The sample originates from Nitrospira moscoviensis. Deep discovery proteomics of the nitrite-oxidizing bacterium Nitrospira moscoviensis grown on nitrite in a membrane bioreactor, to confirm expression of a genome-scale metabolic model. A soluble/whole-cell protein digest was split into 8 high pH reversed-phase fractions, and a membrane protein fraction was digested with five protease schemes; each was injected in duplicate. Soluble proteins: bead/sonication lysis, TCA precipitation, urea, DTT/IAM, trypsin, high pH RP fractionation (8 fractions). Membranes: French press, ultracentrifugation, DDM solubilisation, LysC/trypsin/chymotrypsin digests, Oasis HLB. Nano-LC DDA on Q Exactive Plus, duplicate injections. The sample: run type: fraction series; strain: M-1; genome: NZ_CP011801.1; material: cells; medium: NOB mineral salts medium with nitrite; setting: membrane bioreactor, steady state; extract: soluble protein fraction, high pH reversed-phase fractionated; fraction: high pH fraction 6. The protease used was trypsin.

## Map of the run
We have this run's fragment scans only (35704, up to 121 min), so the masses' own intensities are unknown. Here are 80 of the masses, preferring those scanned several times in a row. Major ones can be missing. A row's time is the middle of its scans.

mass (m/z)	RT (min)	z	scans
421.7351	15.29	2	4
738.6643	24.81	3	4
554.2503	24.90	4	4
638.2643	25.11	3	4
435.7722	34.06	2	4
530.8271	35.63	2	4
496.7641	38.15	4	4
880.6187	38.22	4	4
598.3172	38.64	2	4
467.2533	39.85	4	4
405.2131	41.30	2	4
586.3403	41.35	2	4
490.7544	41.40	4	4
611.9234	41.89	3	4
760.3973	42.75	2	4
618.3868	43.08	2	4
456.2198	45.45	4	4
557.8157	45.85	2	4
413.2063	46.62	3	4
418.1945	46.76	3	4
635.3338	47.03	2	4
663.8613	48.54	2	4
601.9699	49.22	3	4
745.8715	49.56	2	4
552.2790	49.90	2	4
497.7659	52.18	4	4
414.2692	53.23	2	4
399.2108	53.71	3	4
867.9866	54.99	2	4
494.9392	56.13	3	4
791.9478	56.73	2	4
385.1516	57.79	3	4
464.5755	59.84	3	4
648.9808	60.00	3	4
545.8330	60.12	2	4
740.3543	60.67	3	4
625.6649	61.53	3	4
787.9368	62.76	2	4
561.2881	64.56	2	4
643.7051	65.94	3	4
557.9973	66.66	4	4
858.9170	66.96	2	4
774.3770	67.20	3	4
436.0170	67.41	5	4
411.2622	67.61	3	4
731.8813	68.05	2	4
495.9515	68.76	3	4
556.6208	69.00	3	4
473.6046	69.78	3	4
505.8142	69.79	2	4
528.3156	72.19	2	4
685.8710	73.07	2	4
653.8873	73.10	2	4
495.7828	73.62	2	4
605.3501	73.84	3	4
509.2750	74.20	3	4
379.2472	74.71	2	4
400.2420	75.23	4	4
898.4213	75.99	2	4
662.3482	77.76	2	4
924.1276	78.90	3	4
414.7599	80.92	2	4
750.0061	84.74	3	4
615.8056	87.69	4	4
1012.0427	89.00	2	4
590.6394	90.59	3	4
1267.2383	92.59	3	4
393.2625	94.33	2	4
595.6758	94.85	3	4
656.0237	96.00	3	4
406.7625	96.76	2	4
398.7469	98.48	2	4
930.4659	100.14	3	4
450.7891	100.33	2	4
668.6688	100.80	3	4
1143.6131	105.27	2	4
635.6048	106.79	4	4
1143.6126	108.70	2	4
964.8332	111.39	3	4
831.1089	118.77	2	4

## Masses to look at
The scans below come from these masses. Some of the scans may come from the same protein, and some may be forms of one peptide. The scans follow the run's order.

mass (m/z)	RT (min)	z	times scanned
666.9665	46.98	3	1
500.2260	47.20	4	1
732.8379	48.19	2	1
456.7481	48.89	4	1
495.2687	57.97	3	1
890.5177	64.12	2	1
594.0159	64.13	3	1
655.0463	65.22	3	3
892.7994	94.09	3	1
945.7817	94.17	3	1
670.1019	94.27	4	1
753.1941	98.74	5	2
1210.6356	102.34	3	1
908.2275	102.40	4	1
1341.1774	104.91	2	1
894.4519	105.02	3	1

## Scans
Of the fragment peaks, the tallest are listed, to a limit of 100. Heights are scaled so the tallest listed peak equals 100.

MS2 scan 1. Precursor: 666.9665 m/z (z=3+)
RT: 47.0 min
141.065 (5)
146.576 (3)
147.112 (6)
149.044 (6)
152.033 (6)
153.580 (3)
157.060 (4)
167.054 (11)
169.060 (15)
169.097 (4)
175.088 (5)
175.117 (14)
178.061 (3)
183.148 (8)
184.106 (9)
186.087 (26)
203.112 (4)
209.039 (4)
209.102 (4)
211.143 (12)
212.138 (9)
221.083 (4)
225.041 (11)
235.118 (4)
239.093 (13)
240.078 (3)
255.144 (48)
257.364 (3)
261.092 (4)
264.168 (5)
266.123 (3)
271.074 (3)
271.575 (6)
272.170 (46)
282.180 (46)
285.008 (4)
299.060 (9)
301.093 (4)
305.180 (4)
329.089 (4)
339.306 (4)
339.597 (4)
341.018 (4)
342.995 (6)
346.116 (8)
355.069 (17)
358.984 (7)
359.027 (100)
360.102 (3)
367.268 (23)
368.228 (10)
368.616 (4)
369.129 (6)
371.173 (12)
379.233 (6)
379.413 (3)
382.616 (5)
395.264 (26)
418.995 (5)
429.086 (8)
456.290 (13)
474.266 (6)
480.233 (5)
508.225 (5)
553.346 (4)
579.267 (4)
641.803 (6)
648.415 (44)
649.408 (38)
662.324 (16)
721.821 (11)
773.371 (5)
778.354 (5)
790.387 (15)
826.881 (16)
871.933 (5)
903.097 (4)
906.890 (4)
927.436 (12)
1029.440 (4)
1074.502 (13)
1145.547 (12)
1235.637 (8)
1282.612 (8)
Peaks accounted for:
175.117  y(1)
474.266  y(4)
662.324  y(6)
790.387  y(7)
927.436  y(8)
1074.502  y(9)
1145.547  y(10)
1282.612  y(11)
641.803  y(11)++
721.821  y(12)++
778.354  y(13)++
826.881  y(14)++
906.890  y(15)++
186.087  b(2)
346.116  b(3)
773.371  y(7)-NH3
169.060  b(2)-NH3
329.089  b(3)-NH3
369.129  C(cam)HA internal
371.173  C(cam)PL internal
579.267  PLC(cam)HA internal
Ranking:
  GQC(cam)PLC(cam)HAFHQGMLGER picked at isotope +1 [99%]
From: Putative dihem cytochrome c (NITMOv2_3642, A0A0K2GGR8)

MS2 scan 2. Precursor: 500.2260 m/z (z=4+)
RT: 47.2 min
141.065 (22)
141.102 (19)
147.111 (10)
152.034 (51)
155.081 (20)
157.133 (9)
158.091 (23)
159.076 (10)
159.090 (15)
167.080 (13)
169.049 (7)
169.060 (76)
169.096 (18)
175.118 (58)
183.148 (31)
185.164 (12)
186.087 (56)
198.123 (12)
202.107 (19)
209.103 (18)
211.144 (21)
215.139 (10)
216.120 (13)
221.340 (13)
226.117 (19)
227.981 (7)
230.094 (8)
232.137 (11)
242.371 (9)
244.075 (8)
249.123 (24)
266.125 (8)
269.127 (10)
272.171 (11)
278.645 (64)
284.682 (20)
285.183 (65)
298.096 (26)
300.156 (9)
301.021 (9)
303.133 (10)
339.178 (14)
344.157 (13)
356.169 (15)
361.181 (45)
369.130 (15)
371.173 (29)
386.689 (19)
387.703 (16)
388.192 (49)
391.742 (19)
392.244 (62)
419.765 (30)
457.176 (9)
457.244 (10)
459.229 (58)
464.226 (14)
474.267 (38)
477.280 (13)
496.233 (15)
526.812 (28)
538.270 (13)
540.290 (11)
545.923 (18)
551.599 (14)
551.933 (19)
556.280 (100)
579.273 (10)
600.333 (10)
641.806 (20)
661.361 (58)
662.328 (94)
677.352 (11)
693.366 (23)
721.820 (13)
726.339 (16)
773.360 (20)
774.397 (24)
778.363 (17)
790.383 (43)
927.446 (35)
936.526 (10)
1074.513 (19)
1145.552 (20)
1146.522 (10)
Peaks accounted for:
175.118  y(1)
361.181  y(3)
474.267  y(4)
662.328  y(6)
790.383  y(7)
927.446  y(8)
464.226  y(8)++
1074.513  y(9)
1145.552  y(10)
641.806  y(11)++
721.820  y(12)++
778.363  y(13)++
551.599  y(14)+++
186.087  b(2)
344.157  y(3)-NH3
457.244  y(4)-NH3
773.360  y(7)-NH3
386.689  y(7)-H2O++
169.060  b(2)-NH3
158.091  a(2)
300.156  LGE internal
356.169  HAF internal
369.130  C(cam)HA internal
371.173  C(cam)PL internal
579.273  PLC(cam)HA internal
726.339  PLC(cam)HAF internal
551.933  y(14)+++ 13C
Ranking:
  GQC(cam)PLC(cam)HAFHQGMLGER [99%]
From: Putative dihem cytochrome c (NITMOv2_3642, A0A0K2GGR8)

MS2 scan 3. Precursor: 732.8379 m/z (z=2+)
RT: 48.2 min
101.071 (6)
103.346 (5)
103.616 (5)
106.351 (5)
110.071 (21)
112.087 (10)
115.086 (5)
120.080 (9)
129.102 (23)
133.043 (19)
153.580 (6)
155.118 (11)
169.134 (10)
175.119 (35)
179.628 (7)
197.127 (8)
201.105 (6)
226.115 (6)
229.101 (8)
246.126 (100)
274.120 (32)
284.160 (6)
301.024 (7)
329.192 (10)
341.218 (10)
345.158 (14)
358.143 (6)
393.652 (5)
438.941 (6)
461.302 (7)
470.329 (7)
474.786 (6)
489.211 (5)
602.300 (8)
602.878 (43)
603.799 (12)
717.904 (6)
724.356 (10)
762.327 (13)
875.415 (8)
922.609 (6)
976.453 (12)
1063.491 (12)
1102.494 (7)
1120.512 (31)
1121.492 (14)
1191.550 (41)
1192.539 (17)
Peaks accounted for:
175.119  y(1)
329.192  y(3)
602.300  y(5)
762.327  y(6)
875.415  y(7)
976.453  y(8)
1063.491  y(9)
1120.512  y(10)
1191.550  y(11)
274.120  b(2)
345.158  b(3)
489.211  b(5)
1102.494  y(10)-H2O
133.043  a(1)
246.126  a(2)
112.087  immonium R-NH3
Ranking:
  C(cam)LAGSTIC(cam)C(cam)IGPR [99%]
From: uroporphyrinogen-III C-methyltransferase (hemD, A0A0K2GBE6)

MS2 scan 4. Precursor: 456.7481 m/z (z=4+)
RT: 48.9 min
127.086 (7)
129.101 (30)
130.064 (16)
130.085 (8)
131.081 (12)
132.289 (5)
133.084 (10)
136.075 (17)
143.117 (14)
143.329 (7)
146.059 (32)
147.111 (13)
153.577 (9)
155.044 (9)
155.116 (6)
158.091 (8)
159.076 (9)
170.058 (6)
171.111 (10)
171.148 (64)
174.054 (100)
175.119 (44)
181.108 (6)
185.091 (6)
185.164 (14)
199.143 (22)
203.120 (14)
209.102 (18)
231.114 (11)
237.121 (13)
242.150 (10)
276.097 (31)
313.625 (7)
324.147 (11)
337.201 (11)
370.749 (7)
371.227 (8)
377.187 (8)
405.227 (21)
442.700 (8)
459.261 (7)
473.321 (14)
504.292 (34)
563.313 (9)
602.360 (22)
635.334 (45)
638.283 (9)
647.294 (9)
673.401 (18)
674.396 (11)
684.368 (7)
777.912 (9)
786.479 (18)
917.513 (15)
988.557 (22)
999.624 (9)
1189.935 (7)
Peaks accounted for:
147.111  y(1)
473.321  y(4)
602.360  y(5)
673.401  y(6)
337.201  y(6)++
786.479  y(7)
917.513  y(8)
459.261  y(8)++
988.557  y(9)
563.313  y(10)++
777.912  y(14)++
199.143  b(2)
129.101  y(1)-H2O
130.085  y(1)-NH3
171.148  a(2)
Ranking:
  VVASDLNHAMLAEGLRK [99%]
From: Demethylmenaquinone methyltransferase (ubiE, A0A0K2G7J7)

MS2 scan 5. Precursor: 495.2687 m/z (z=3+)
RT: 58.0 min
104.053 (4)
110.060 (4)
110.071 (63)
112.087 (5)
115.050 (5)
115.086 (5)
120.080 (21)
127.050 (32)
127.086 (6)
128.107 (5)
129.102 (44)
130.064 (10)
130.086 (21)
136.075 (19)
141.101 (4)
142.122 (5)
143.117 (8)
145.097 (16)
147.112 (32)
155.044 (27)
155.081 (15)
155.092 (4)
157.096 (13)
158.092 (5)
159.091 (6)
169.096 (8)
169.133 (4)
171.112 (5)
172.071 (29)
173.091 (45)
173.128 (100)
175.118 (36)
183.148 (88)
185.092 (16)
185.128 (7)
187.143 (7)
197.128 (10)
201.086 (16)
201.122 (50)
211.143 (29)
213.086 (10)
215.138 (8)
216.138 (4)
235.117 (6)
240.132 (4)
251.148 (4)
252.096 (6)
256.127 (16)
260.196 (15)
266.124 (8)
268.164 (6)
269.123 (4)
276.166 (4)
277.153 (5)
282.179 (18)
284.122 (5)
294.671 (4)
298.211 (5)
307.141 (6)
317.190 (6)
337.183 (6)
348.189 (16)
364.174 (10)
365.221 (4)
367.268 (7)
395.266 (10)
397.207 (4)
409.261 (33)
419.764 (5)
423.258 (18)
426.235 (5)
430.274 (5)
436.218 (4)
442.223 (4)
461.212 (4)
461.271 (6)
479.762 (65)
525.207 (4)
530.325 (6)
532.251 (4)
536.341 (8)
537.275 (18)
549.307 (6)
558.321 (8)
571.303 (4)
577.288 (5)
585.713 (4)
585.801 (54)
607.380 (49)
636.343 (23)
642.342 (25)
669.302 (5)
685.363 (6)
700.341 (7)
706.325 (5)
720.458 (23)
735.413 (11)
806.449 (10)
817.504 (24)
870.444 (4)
Peaks accounted for:
175.118  y(1)
294.671  y(4)++
479.762  y(8)++
537.275  y(9)++
585.801  y(10)++
642.342  y(11)++
201.122  b(2)
158.092  y(1)-NH3
571.303  y(4)-NH3
577.288  y(10)-NH3++
173.128  a(2)
284.122  PDA internal
397.207  LPDA internal
112.087  immonium R-NH3
159.091  immonium W
Ranking:
  TVLPDAGIEAWRR [99%]
From: uroporphyrinogen-III C-methyltransferase (hemD, A0A0K2GBE6)

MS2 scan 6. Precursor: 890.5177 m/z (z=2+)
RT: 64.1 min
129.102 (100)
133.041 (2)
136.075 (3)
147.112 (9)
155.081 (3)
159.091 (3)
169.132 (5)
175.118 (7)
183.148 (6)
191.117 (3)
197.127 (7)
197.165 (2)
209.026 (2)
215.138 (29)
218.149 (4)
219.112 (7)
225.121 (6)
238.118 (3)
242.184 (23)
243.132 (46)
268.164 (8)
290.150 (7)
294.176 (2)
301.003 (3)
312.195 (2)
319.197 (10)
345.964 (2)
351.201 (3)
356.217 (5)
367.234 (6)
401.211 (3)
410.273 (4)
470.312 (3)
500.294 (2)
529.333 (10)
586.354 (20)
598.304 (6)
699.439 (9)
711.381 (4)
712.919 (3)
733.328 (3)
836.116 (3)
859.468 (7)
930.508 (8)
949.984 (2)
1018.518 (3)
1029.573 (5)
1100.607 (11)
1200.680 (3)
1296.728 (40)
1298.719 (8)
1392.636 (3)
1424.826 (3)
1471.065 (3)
Peaks accounted for:
147.112  y(1)
218.149  y(2)
319.197  y(3)
529.333  y(5)
586.354  y(6)
699.439  y(7)
859.468  y(8)
930.508  y(9)
1029.573  y(10)
1100.607  y(11)
1296.728  y(13)
1424.826  y(14)
712.919  y(14)++
243.132  b(2)
356.217  b(3)
129.102  y(1)-H2O
225.121  b(2)-H2O
215.138  a(2)
155.081  GP internal
169.132  PV-CO internal
197.127  PV internal
242.184  LK internal
268.164  PVA internal
367.234  PVAV internal
598.304  PVAVAC(cam) internal
133.041  immonium C(cam)
Ranking:
  ELLKPVAVAC(cam)IGPITAK [99%]
From: uroporphyrinogen-III C-methyltransferase (hemD, A0A0K2GBE6)

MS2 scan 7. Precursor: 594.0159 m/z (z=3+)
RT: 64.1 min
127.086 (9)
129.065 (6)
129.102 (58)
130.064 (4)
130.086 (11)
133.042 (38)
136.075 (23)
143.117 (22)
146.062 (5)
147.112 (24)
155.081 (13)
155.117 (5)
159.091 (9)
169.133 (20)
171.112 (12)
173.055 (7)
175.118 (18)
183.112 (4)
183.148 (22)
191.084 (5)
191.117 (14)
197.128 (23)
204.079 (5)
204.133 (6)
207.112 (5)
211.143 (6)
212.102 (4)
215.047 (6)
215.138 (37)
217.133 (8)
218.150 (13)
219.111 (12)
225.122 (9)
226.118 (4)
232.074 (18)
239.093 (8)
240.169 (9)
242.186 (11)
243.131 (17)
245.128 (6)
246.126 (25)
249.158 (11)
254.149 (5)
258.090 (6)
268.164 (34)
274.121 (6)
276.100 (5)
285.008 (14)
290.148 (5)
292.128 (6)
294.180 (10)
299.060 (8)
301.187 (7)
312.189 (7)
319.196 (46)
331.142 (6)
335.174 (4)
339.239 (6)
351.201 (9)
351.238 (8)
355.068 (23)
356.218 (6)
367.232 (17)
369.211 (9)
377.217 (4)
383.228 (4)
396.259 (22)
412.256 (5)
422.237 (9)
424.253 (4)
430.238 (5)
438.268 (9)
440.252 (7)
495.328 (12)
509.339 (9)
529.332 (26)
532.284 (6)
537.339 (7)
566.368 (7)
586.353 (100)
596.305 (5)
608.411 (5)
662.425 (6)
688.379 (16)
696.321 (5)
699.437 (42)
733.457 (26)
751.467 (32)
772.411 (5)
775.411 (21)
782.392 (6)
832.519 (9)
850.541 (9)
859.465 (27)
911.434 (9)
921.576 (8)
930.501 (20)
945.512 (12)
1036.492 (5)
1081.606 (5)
The same neutral mass as scan 6, in a different charge state and at about the same time. Shared peaks include scan 6's y(1), y(2), y(3), y(5), y(6), y(7), y(8) and y(9).
Peaks accounted for:
147.112  y(1)
218.150  y(2)
319.196  y(3)
529.332  y(5)
586.353  y(6)
699.437  y(7)
859.465  y(8)
430.238  y(8)++
930.501  y(9)
243.131  b(2)
356.218  b(3)
751.467  b(7)
850.541  b(8)
921.576  b(9)
1081.606  b(10)
129.102  y(1)-H2O
130.086  y(1)-NH3
301.187  y(3)-H2O
225.122  b(2)-H2O
662.425  b(6)-H2O
733.457  b(7)-H2O
367.232  b(7)-H2O++
832.519  b(8)-H2O
215.138  a(2)
268.164  PVA internal
294.180  PIT-H2O internal
312.189  PIT internal
331.142  VAC(cam) internal
339.239  LKP internal
369.211  GPIT internal
383.228  PITA internal
396.259  KPVA internal
438.268  PVAVA internal
133.042  immonium C(cam)
Ranking:
  ELLKPVAVAC(cam)IGPITAK [99%]
From: uroporphyrinogen-III C-methyltransferase (hemD, A0A0K2GBE6)

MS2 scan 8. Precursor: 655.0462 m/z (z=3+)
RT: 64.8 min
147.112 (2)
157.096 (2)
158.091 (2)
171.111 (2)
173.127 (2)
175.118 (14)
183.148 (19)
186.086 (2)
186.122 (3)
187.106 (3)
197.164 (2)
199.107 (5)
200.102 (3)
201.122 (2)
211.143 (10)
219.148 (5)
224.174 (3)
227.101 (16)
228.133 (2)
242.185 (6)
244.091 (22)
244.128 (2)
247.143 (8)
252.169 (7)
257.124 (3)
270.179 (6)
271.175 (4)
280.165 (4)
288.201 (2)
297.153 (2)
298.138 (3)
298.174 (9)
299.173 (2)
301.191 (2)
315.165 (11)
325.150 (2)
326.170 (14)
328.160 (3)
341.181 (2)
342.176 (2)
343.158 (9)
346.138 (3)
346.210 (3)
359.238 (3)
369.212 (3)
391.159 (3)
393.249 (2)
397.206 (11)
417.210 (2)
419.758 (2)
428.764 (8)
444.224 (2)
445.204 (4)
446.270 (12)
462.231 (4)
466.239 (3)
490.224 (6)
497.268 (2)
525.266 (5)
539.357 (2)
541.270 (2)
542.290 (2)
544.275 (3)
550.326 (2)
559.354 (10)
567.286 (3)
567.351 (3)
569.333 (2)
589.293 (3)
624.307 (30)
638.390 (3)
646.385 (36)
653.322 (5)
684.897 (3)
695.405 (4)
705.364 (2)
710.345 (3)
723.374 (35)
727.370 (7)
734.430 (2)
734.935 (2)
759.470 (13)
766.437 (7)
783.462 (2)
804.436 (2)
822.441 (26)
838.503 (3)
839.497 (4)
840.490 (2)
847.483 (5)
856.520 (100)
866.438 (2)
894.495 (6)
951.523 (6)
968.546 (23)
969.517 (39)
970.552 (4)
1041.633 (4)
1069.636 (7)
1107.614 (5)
Peaks accounted for: none made
Ranking: none found

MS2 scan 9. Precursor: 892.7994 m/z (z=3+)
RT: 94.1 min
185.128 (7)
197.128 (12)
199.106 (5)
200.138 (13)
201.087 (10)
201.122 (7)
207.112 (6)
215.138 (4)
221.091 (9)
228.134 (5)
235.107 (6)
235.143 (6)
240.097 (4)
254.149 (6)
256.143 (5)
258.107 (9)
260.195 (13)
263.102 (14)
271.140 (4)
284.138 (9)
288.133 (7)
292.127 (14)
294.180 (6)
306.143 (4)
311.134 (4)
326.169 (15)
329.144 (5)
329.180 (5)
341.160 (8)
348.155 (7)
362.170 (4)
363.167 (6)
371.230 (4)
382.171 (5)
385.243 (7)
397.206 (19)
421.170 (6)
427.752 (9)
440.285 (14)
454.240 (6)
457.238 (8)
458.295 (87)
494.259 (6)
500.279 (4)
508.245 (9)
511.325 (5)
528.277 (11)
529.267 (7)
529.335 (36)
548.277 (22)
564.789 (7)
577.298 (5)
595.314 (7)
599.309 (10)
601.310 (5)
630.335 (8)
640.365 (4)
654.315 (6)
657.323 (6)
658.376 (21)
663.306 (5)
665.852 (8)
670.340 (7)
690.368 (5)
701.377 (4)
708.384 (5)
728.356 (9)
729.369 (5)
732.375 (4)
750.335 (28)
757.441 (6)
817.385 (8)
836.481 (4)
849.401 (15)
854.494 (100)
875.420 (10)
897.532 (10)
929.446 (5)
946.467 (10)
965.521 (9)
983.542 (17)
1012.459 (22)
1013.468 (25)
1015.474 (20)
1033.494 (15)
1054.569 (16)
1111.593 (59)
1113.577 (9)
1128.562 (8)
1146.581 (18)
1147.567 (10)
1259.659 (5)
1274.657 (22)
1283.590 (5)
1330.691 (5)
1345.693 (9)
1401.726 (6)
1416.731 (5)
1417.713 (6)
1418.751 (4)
Peaks accounted for:
260.195  y(2)
458.295  y(4)
529.335  y(5)
658.376  y(6)
757.441  y(7)
854.494  y(8)
427.752  y(8)++
983.542  y(9)
1054.569  y(10)
1111.593  y(11)
1274.657  y(12)
1345.693  y(13)
1416.731  y(14)
200.138  b(2)
329.180  b(3)
457.238  b(4)
528.277  b(5)
599.309  b(6)
728.356  b(7)
875.420  b(8)
946.467  b(9)
1033.494  b(10)
1146.581  b(11)
1259.659  b(12)
630.335  b(12)++
1330.691  b(13)
665.852  b(13)++
1401.726  b(14)
701.377  b(14)++
440.285  y(4)-H2O
511.325  y(5)-H2O
640.365  y(6)-H2O
836.481  y(8)-H2O
965.521  y(9)-H2O
929.446  b(9)-NH3
1015.474  b(10)-H2O
508.245  b(10)-H2O++
1128.562  b(11)-H2O
564.789  b(11)-H2O++
500.279  a(5)
185.128  LA internal
197.128  PV internal
199.106  PT internal
201.087  AE internal
201.122  SL internal
207.112  AY-CO internal
215.138  TI internal
221.091  YG internal
235.107  AY internal
240.097  EQ-H2O internal
258.107  EQ internal
271.140  QAA internal
288.133  FAS-H2O internal
292.127  AYG internal
306.143  FAS internal
311.134  EQA-H2O internal
326.169  EPV internal
329.144  EQA internal
348.155  AEF internal
363.167  AAYG internal
385.243  ASLL internal
397.206  AEPV internal
421.170  YGAE internal
494.259  PVEAP internal
Ranking:
  AKEQAAEFASLLAAYGAEPVEAPTIK picked at isotope +1 [99%]
From: uroporphyrinogen-III C-methyltransferase (hemD, A0A0K2GBE6)

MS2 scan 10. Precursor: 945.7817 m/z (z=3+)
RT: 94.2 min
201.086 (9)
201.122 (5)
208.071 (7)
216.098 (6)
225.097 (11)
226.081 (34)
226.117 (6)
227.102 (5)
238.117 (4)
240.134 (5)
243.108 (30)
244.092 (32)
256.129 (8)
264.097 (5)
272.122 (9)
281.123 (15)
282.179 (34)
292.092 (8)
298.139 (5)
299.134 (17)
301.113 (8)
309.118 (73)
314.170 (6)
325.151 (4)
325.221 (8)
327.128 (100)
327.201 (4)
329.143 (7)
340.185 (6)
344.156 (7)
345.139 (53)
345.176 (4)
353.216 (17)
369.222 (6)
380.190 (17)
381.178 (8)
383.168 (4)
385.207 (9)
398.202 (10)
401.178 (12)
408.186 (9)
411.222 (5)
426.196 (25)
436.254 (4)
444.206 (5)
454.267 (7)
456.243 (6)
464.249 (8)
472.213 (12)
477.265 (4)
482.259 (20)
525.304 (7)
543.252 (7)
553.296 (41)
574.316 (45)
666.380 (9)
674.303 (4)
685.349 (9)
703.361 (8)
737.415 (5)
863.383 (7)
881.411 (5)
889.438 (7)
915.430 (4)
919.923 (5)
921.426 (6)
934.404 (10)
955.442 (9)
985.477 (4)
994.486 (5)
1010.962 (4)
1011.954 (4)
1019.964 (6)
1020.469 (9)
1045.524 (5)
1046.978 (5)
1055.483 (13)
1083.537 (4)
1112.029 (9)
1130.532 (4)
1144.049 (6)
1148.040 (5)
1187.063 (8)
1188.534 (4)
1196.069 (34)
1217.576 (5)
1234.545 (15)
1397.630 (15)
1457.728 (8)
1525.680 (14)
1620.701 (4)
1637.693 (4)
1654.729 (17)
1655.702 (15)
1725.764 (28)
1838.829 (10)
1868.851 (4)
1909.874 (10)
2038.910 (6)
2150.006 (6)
Peaks accounted for:
243.108  y(2)
344.156  y(3)
401.178  y(4)
472.213  y(5)
543.252  y(6)
934.404  y(9)
1234.545  y(12)
1397.630  y(13)
1525.680  y(14)
1654.729  y(15)
1725.764  y(16)
863.383  y(16)++
1838.829  y(17)
919.923  y(17)++
1909.874  y(18)
955.442  y(18)++
2038.910  y(19)
1019.964  y(19)++
1055.483  y(20)++
1112.029  y(21)++
1196.069  y(23)++
244.092  b(2)
345.139  b(3)
444.206  b(4)
1217.576  b(23)++
225.097  y(2)-H2O
383.168  y(4)-H2O
1637.693  y(15)-NH3
1010.962  y(19)-H2O++
1046.978  y(20)-NH3++
1187.063  y(23)-H2O++
226.081  b(2)-H2O
327.128  b(3)-H2O
426.196  b(4)-H2O
216.098  a(2)
201.086  AE internal
201.122  TV internal
272.122  AEA internal
282.179  PAL internal
314.170  LAE internal
329.143  AEQ internal
353.216  PALA internal
385.207  ALAE internal
482.259  PALAE internal
553.296  PALAEA internal
1020.469  y(19)++ 13C
Ranking:
  ENTVPALAEAIAEQYGSRPYMAAGTHS picked at isotope +1 [99%]
From: uroporphyrinogen-III C-methyltransferase (hemD, A0A0K2GBE6)

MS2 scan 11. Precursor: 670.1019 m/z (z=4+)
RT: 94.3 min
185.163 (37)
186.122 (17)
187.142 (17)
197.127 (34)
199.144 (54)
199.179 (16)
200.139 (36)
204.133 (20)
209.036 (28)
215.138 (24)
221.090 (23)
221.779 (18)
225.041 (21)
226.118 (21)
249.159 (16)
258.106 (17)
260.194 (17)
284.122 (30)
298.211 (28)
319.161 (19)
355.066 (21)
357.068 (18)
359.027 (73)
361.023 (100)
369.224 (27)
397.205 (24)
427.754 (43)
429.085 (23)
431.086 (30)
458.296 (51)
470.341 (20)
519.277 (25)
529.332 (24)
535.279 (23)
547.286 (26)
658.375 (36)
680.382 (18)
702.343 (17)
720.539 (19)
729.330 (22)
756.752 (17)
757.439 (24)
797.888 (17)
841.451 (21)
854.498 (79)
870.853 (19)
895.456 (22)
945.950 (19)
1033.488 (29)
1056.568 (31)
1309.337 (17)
Peaks accounted for:
260.194  y(2)
458.296  y(4)
529.332  y(5)
658.375  y(6)
757.439  y(7)
854.498  y(8)
427.754  y(8)++
200.139  b(2)
1033.488  b(10)
519.277  y(10)-NH3++
258.106  GAE internal
298.211  LLA internal
397.205  AEPV internal
Ranking:
  AKEQAAEFASLLAAYGAEPVEAPTIK picked at isotope +2 [90%]
From: uroporphyrinogen-III C-methyltransferase (hemD, A0A0K2GBE6)

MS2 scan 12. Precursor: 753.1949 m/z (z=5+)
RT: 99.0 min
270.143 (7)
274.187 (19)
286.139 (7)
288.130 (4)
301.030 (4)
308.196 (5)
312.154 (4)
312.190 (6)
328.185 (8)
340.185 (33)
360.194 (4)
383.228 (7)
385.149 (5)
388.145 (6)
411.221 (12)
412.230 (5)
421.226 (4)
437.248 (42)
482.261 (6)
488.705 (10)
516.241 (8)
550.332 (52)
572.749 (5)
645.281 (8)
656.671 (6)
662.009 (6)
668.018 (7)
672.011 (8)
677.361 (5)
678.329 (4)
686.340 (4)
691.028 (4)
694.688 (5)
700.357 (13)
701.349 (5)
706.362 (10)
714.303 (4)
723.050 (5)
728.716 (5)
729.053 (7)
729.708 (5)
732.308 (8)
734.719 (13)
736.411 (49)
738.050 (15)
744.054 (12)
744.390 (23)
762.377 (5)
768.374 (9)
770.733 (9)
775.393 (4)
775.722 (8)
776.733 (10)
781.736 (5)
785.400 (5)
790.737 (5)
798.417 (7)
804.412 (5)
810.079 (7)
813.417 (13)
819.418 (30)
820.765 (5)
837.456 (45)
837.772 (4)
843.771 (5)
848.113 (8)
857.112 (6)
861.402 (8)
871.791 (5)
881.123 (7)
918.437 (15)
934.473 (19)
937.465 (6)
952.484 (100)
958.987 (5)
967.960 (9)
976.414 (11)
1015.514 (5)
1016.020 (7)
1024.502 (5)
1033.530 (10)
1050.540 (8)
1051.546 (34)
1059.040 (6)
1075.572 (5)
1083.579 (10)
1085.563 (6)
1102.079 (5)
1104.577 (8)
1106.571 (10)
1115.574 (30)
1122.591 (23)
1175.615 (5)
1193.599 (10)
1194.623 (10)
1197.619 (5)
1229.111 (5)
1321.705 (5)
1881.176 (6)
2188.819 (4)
Peaks accounted for:
274.187  y(2)
437.248  y(3)
550.332  y(4)
736.411  y(5)
837.456  y(6)
952.484  y(7)
1051.546  y(8)
1122.591  y(9)
388.145  b(4)
516.241  b(5)
645.281  b(6)
732.308  b(7)
976.414  b(9)
488.705  b(9)++
572.749  b(11)++
958.987  b(18)++
1015.514  b(19)++
1059.040  b(20)++
706.362  b(20)+++
1115.574  b(21)++
744.054  b(21)+++
819.418  b(23)+++
857.112  b(24)+++
360.194  y(5)-NH3++
934.473  y(7)-H2O
1033.530  y(8)-H2O
1104.577  y(9)-H2O
1175.615  y(10)-H2O
714.303  b(7)-H2O
1106.571  b(21)-H2O++
286.139  AVD internal
308.196  PPI internal
340.185  LPE internal
411.221  PELA internal
482.261  PELAA internal
744.390  b(21)+++ 13C
1016.020  b(19)++ 13C
Ranking:
  GTNDKESPM(ox)PAIHKPPISLSLPELAAVDTWLYVR [99%]
From: Putative dihem cytochrome c (NITMOv2_3642, A0A0K2GGR8)

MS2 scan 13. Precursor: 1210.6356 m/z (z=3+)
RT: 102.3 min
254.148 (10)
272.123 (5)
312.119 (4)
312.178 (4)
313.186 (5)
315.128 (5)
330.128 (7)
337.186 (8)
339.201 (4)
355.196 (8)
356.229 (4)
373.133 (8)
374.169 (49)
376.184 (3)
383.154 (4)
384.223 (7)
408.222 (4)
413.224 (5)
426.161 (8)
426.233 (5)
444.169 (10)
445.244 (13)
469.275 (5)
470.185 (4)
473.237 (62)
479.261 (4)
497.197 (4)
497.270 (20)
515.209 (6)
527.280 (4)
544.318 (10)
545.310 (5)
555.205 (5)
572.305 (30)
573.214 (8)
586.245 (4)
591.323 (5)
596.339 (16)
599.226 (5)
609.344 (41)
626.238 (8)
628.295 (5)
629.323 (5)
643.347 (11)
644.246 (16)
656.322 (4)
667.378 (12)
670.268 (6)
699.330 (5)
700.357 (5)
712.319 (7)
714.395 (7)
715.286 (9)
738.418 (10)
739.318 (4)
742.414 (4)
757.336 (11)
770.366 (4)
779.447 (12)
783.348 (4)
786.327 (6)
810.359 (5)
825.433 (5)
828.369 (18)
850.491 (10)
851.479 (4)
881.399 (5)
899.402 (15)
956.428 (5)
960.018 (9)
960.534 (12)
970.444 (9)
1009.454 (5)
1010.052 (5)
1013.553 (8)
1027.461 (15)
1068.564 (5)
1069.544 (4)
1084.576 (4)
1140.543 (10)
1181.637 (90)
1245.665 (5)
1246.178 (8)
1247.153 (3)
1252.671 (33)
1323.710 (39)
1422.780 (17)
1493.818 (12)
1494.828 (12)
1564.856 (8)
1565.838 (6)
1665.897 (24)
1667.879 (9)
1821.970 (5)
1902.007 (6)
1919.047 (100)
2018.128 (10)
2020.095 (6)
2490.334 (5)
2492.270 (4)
Peaks accounted for:
312.178  y(2)
413.224  y(3)
609.344  y(5)
779.447  y(7)
850.491  y(8)
1013.553  y(9)
1084.576  y(10)
1181.637  y(11)
591.323  y(11)++
1252.671  y(12)
1323.710  y(13)
1422.780  y(14)
1493.818  y(15)
1564.856  y(16)
1665.897  y(17)
1821.970  y(19)
1919.047  y(20)
960.018  y(20)++
2018.128  y(21)
2490.334  y(25)
1245.665  y(25)++
373.133  b(4)
444.169  b(5)
573.214  b(6)
644.246  b(7)
757.336  b(8)
828.369  b(9)
899.402  b(10)
970.444  b(11)
1027.461  b(12)
1140.543  b(13)
738.418  y(15)-H2O++
1902.007  y(20)-NH3
426.161  b(5)-H2O
555.205  b(6)-H2O
626.238  b(7)-H2O
739.318  b(8)-H2O
810.359  b(9)-H2O
881.399  b(10)-H2O
1009.454  b(12)-H2O
254.148  VPG internal
272.123  AEA internal
312.119  EEA-H2O internal
313.186  AAGI internal
330.128  EEA internal
339.201  AGIP internal
355.196  PGVT internal
374.169  PFE internal
376.184  FEV internal
426.233  PGVTA internal
473.237  PFEV internal
497.270  PGVTAA internal
572.305  PFEVV internal
1494.828  y(15) 13C
Ranking:
  GGEEAEALAAAGIPFEVVPGVTAAVAAPAYAGIPVTHR [99%]
From: uroporphyrinogen-III C-methyltransferase (hemD, A0A0K2GBE6)

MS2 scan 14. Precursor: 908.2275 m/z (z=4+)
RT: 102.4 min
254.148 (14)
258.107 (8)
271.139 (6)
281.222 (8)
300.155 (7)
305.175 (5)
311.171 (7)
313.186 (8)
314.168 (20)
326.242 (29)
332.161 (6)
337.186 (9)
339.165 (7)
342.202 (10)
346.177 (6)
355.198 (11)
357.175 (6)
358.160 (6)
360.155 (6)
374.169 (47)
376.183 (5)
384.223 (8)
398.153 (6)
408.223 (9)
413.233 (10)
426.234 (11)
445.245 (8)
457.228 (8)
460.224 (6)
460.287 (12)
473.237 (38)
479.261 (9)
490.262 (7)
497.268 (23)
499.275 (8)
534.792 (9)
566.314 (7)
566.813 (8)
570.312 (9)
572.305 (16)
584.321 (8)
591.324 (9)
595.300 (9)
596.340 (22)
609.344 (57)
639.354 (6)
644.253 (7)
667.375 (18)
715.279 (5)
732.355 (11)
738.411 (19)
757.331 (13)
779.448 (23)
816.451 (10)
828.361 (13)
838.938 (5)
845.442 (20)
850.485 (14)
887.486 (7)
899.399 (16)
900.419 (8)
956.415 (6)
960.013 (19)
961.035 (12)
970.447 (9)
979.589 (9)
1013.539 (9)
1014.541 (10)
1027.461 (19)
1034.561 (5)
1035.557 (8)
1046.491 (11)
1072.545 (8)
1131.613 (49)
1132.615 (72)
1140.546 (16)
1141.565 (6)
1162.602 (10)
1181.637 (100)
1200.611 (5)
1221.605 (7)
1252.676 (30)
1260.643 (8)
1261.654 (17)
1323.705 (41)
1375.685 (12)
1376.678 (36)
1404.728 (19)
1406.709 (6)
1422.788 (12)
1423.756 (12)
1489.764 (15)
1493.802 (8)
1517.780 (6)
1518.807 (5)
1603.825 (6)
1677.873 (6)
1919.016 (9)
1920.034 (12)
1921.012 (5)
The same neutral mass as scan 13, at another charge and at about the same time. Shared peaks include scan 13's y(11), y(11)++, y(12), y(13), y(14), y(15), y(20) and y(20)++.
Peaks accounted for:
413.233  y(3)
609.344  y(5)
305.175  y(5)++
779.448  y(7)
850.485  y(8)
1013.539  y(9)
1181.637  y(11)
591.324  y(11)++
1252.676  y(12)
1323.705  y(13)
1422.788  y(14)
1493.802  y(15)
1919.016  y(20)
960.013  y(20)++
887.486  y(27)+++
644.253  b(7)
757.331  b(8)
828.361  b(9)
899.399  b(10)
970.447  b(11)
1027.461  b(12)
1140.546  b(13)
738.411  y(15)-H2O++
254.148  VPG internal
271.139  AAAG internal
311.171  AAPA internal
313.186  AAGI internal
314.168  EAL internal
332.161  PAY internal
355.198  PGVT internal
374.169  PFE internal
376.183  FEV internal
426.234  PGVTA internal
473.237  PFEV internal
497.268  PGVTAA internal
572.305  PFEVV internal
1014.541  y(9) 13C
1920.034  y(20) 13C
Ranking:
  GGEEAEALAAAGIPFEVVPGVTAAVAAPAYAGIPVTHR [90%]
From: uroporphyrinogen-III C-methyltransferase (hemD, A0A0K2GBE6)
Probably co-isolated: VLLLDEPFAQIDALTR, charge 2, m/z 907.50; its peaks: b(3) 326.242, y(4) 460.287, y(7) 816.451, y(9) 1034.561, y(10) 1131.613, y(11) 1260.643, y(12) 1375.685

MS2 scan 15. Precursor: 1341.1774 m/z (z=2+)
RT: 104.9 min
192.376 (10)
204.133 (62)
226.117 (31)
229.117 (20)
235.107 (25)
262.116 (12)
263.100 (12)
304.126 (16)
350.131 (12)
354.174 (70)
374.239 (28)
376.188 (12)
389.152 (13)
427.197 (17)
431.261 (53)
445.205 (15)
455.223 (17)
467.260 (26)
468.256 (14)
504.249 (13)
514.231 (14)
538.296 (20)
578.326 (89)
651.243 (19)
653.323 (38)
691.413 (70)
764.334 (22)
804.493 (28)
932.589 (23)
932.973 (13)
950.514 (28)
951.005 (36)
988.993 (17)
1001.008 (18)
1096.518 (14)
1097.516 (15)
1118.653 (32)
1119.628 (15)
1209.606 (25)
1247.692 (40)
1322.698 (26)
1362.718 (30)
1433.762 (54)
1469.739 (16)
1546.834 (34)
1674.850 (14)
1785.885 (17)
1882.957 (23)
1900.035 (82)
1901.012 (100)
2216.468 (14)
Peaks accounted for:
204.133  y(2)
374.239  y(4)
431.261  y(5)
578.326  y(6)
691.413  y(7)
804.493  y(8)
932.589  y(9)
1118.653  y(11)
1247.692  y(12)
1362.718  y(13)
1433.762  y(14)
1546.834  y(15)
1900.035  y(18)
950.514  y(18)++
229.117  b(2)
376.188  b(3)
1882.957  y(18)-NH3
445.205  b(4)-H2O
764.334  b(7)-H2O
226.117  PQ internal
235.107  FS internal
262.116  FGG internal
263.100  DF internal
350.131  DFS internal
354.174  PQQ internal
455.223  TPQQ internal
467.260  PQQL internal
538.296  PQQLA internal
653.323  PQQLAD internal
Ranking:
  LDFSSMTPQQLADEGEKIIFGGIGK [99%]
From: Putative dihem cytochrome c (NITMOv2_3642, A0A0K2GGR8)

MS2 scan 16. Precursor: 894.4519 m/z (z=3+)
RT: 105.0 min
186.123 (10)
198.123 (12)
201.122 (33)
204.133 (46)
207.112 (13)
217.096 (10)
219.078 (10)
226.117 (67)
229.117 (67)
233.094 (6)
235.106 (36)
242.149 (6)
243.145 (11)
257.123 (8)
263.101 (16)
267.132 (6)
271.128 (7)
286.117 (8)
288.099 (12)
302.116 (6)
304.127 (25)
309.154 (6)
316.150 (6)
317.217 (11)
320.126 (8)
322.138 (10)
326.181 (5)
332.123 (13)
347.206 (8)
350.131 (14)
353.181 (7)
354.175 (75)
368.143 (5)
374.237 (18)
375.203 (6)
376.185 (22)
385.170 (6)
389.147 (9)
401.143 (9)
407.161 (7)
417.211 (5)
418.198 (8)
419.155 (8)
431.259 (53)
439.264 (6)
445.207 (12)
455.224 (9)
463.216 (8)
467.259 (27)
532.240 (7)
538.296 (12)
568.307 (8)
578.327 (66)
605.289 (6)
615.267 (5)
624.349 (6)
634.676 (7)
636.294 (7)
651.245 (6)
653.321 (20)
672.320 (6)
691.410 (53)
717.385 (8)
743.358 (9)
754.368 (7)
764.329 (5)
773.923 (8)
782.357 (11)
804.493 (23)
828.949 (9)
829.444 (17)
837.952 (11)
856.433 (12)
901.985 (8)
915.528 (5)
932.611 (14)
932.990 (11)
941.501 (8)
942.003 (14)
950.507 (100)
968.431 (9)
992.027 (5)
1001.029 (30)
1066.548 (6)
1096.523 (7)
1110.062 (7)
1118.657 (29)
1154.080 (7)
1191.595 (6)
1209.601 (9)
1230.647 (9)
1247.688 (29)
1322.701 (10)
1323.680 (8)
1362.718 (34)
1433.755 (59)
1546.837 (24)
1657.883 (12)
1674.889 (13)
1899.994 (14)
Same neutral mass as scan 15, at another charge and at about the same time. Shared peaks include that scan's y(7), y(8), y(11), y(12), y(13), y(14), y(15) and y(18)++.
Peaks accounted for:
204.133  y(2)
317.217  y(3)
374.237  y(4)
431.259  y(5)
578.327  y(6)
691.410  y(7)
804.493  y(8)
1118.657  y(11)
1247.688  y(12)
624.349  y(12)++
1362.718  y(13)
1433.755  y(14)
717.385  y(14)++
1546.837  y(15)
773.923  y(15)++
1674.889  y(16)
837.952  y(16)++
901.985  y(17)++
1899.994  y(18)
950.507  y(18)++
1001.029  y(19)++
1066.548  y(20)++
1110.062  y(21)++
229.117  b(2)
376.185  b(3)
463.216  b(4)
186.123  y(2)-H2O
1657.883  y(16)-NH3
828.949  y(16)-H2O++
829.444  y(16)-NH3++
941.501  y(18)-H2O++
942.003  y(18)-NH3++
992.027  y(19)-H2O++
445.207  b(4)-H2O
532.240  b(5)-H2O
764.329  b(7)-H2O
201.122  a(2)
198.123  PQ-CO internal
207.112  FS-CO internal
217.096  FS-H2O internal
219.078  SM internal
226.117  PQ internal
233.094  MT internal
235.106  FS internal
242.149  QL internal
257.123  QQ internal
263.101  DF internal
302.116  SMT-H2O internal
304.127  FSS-H2O internal
320.126  SMT internal
322.138  FSS internal
332.123  DFS-H2O internal
350.131  DFS internal
354.175  PQQ internal
375.203  IFGG internal
455.224  TPQQ internal
467.259  PQQL internal
538.296  PQQLA internal
653.321  PQQLAD internal
Ranking:
  LDFSSMTPQQLADEGEKIIFGGIGK [99%]
From: Putative dihem cytochrome c (NITMOv2_3642, A0A0K2GGR8)

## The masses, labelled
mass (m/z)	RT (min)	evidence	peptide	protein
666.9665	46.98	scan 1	GQC(cam)PLC(cam)HAFHQGMLGER picked at isotope +1	Putative dihem cytochrome c (A0A0K2GGR8)
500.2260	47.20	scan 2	GQC(cam)PLC(cam)HAFHQGMLGER	Putative dihem cytochrome c (A0A0K2GGR8)
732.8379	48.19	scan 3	C(cam)LAGSTIC(cam)C(cam)IGPR	hemD
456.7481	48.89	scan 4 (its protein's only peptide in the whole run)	VVASDLNHAMLAEGLRK	ubiE (rests on one peptide)
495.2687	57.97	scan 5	TVLPDAGIEAWRR	hemD
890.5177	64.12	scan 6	ELLKPVAVAC(cam)IGPITAK	hemD
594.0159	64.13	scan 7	ELLKPVAVAC(cam)IGPITAK	hemD
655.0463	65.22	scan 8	unassigned	-
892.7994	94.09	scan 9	AKEQAAEFASLLAAYGAEPVEAPTIK picked at isotope +1	hemD
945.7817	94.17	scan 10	ENTVPALAEAIAEQYGSRPYMAAGTHS picked at isotope +1	hemD
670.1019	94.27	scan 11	AKEQAAEFASLLAAYGAEPVEAPTIK picked at isotope +2	hemD
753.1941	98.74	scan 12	GTNDKESPM(ox)PAIHKPPISLSLPELAAVDTWLYVR	Putative dihem cytochrome c (A0A0K2GGR8)
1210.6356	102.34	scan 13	GGEEAEALAAAGIPFEVVPGVTAAVAAPAYAGIPVTHR	hemD
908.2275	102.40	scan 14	GGEEAEALAAAGIPFEVVPGVTAAVAAPAYAGIPVTHR	hemD
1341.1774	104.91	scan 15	LDFSSMTPQQLADEGEKIIFGGIGK	Putative dihem cytochrome c (A0A0K2GGR8)
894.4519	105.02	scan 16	LDFSSMTPQQLADEGEKIIFGGIGK	Putative dihem cytochrome c (A0A0K2GGR8)

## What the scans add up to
- Scans 1, 2, 12, 15 and 16: 3 peptides of Putative dihem cytochrome c (NITMOv2_3642, A0A0K2GGR8). These scans cover residues 130-154, 164-180 and 249-282 of its 437 residues.
- Scans 3, 5, 6, 7, 9, 10, 11, 13 and 14: 6 peptides of uroporphyrinogen-III C-methyltransferase (hemD, A0A0K2GBE6). These scans cover residues 102-139, 266-291, 338-350, 419-431, 464-480 and 495-521 of its 521 residues.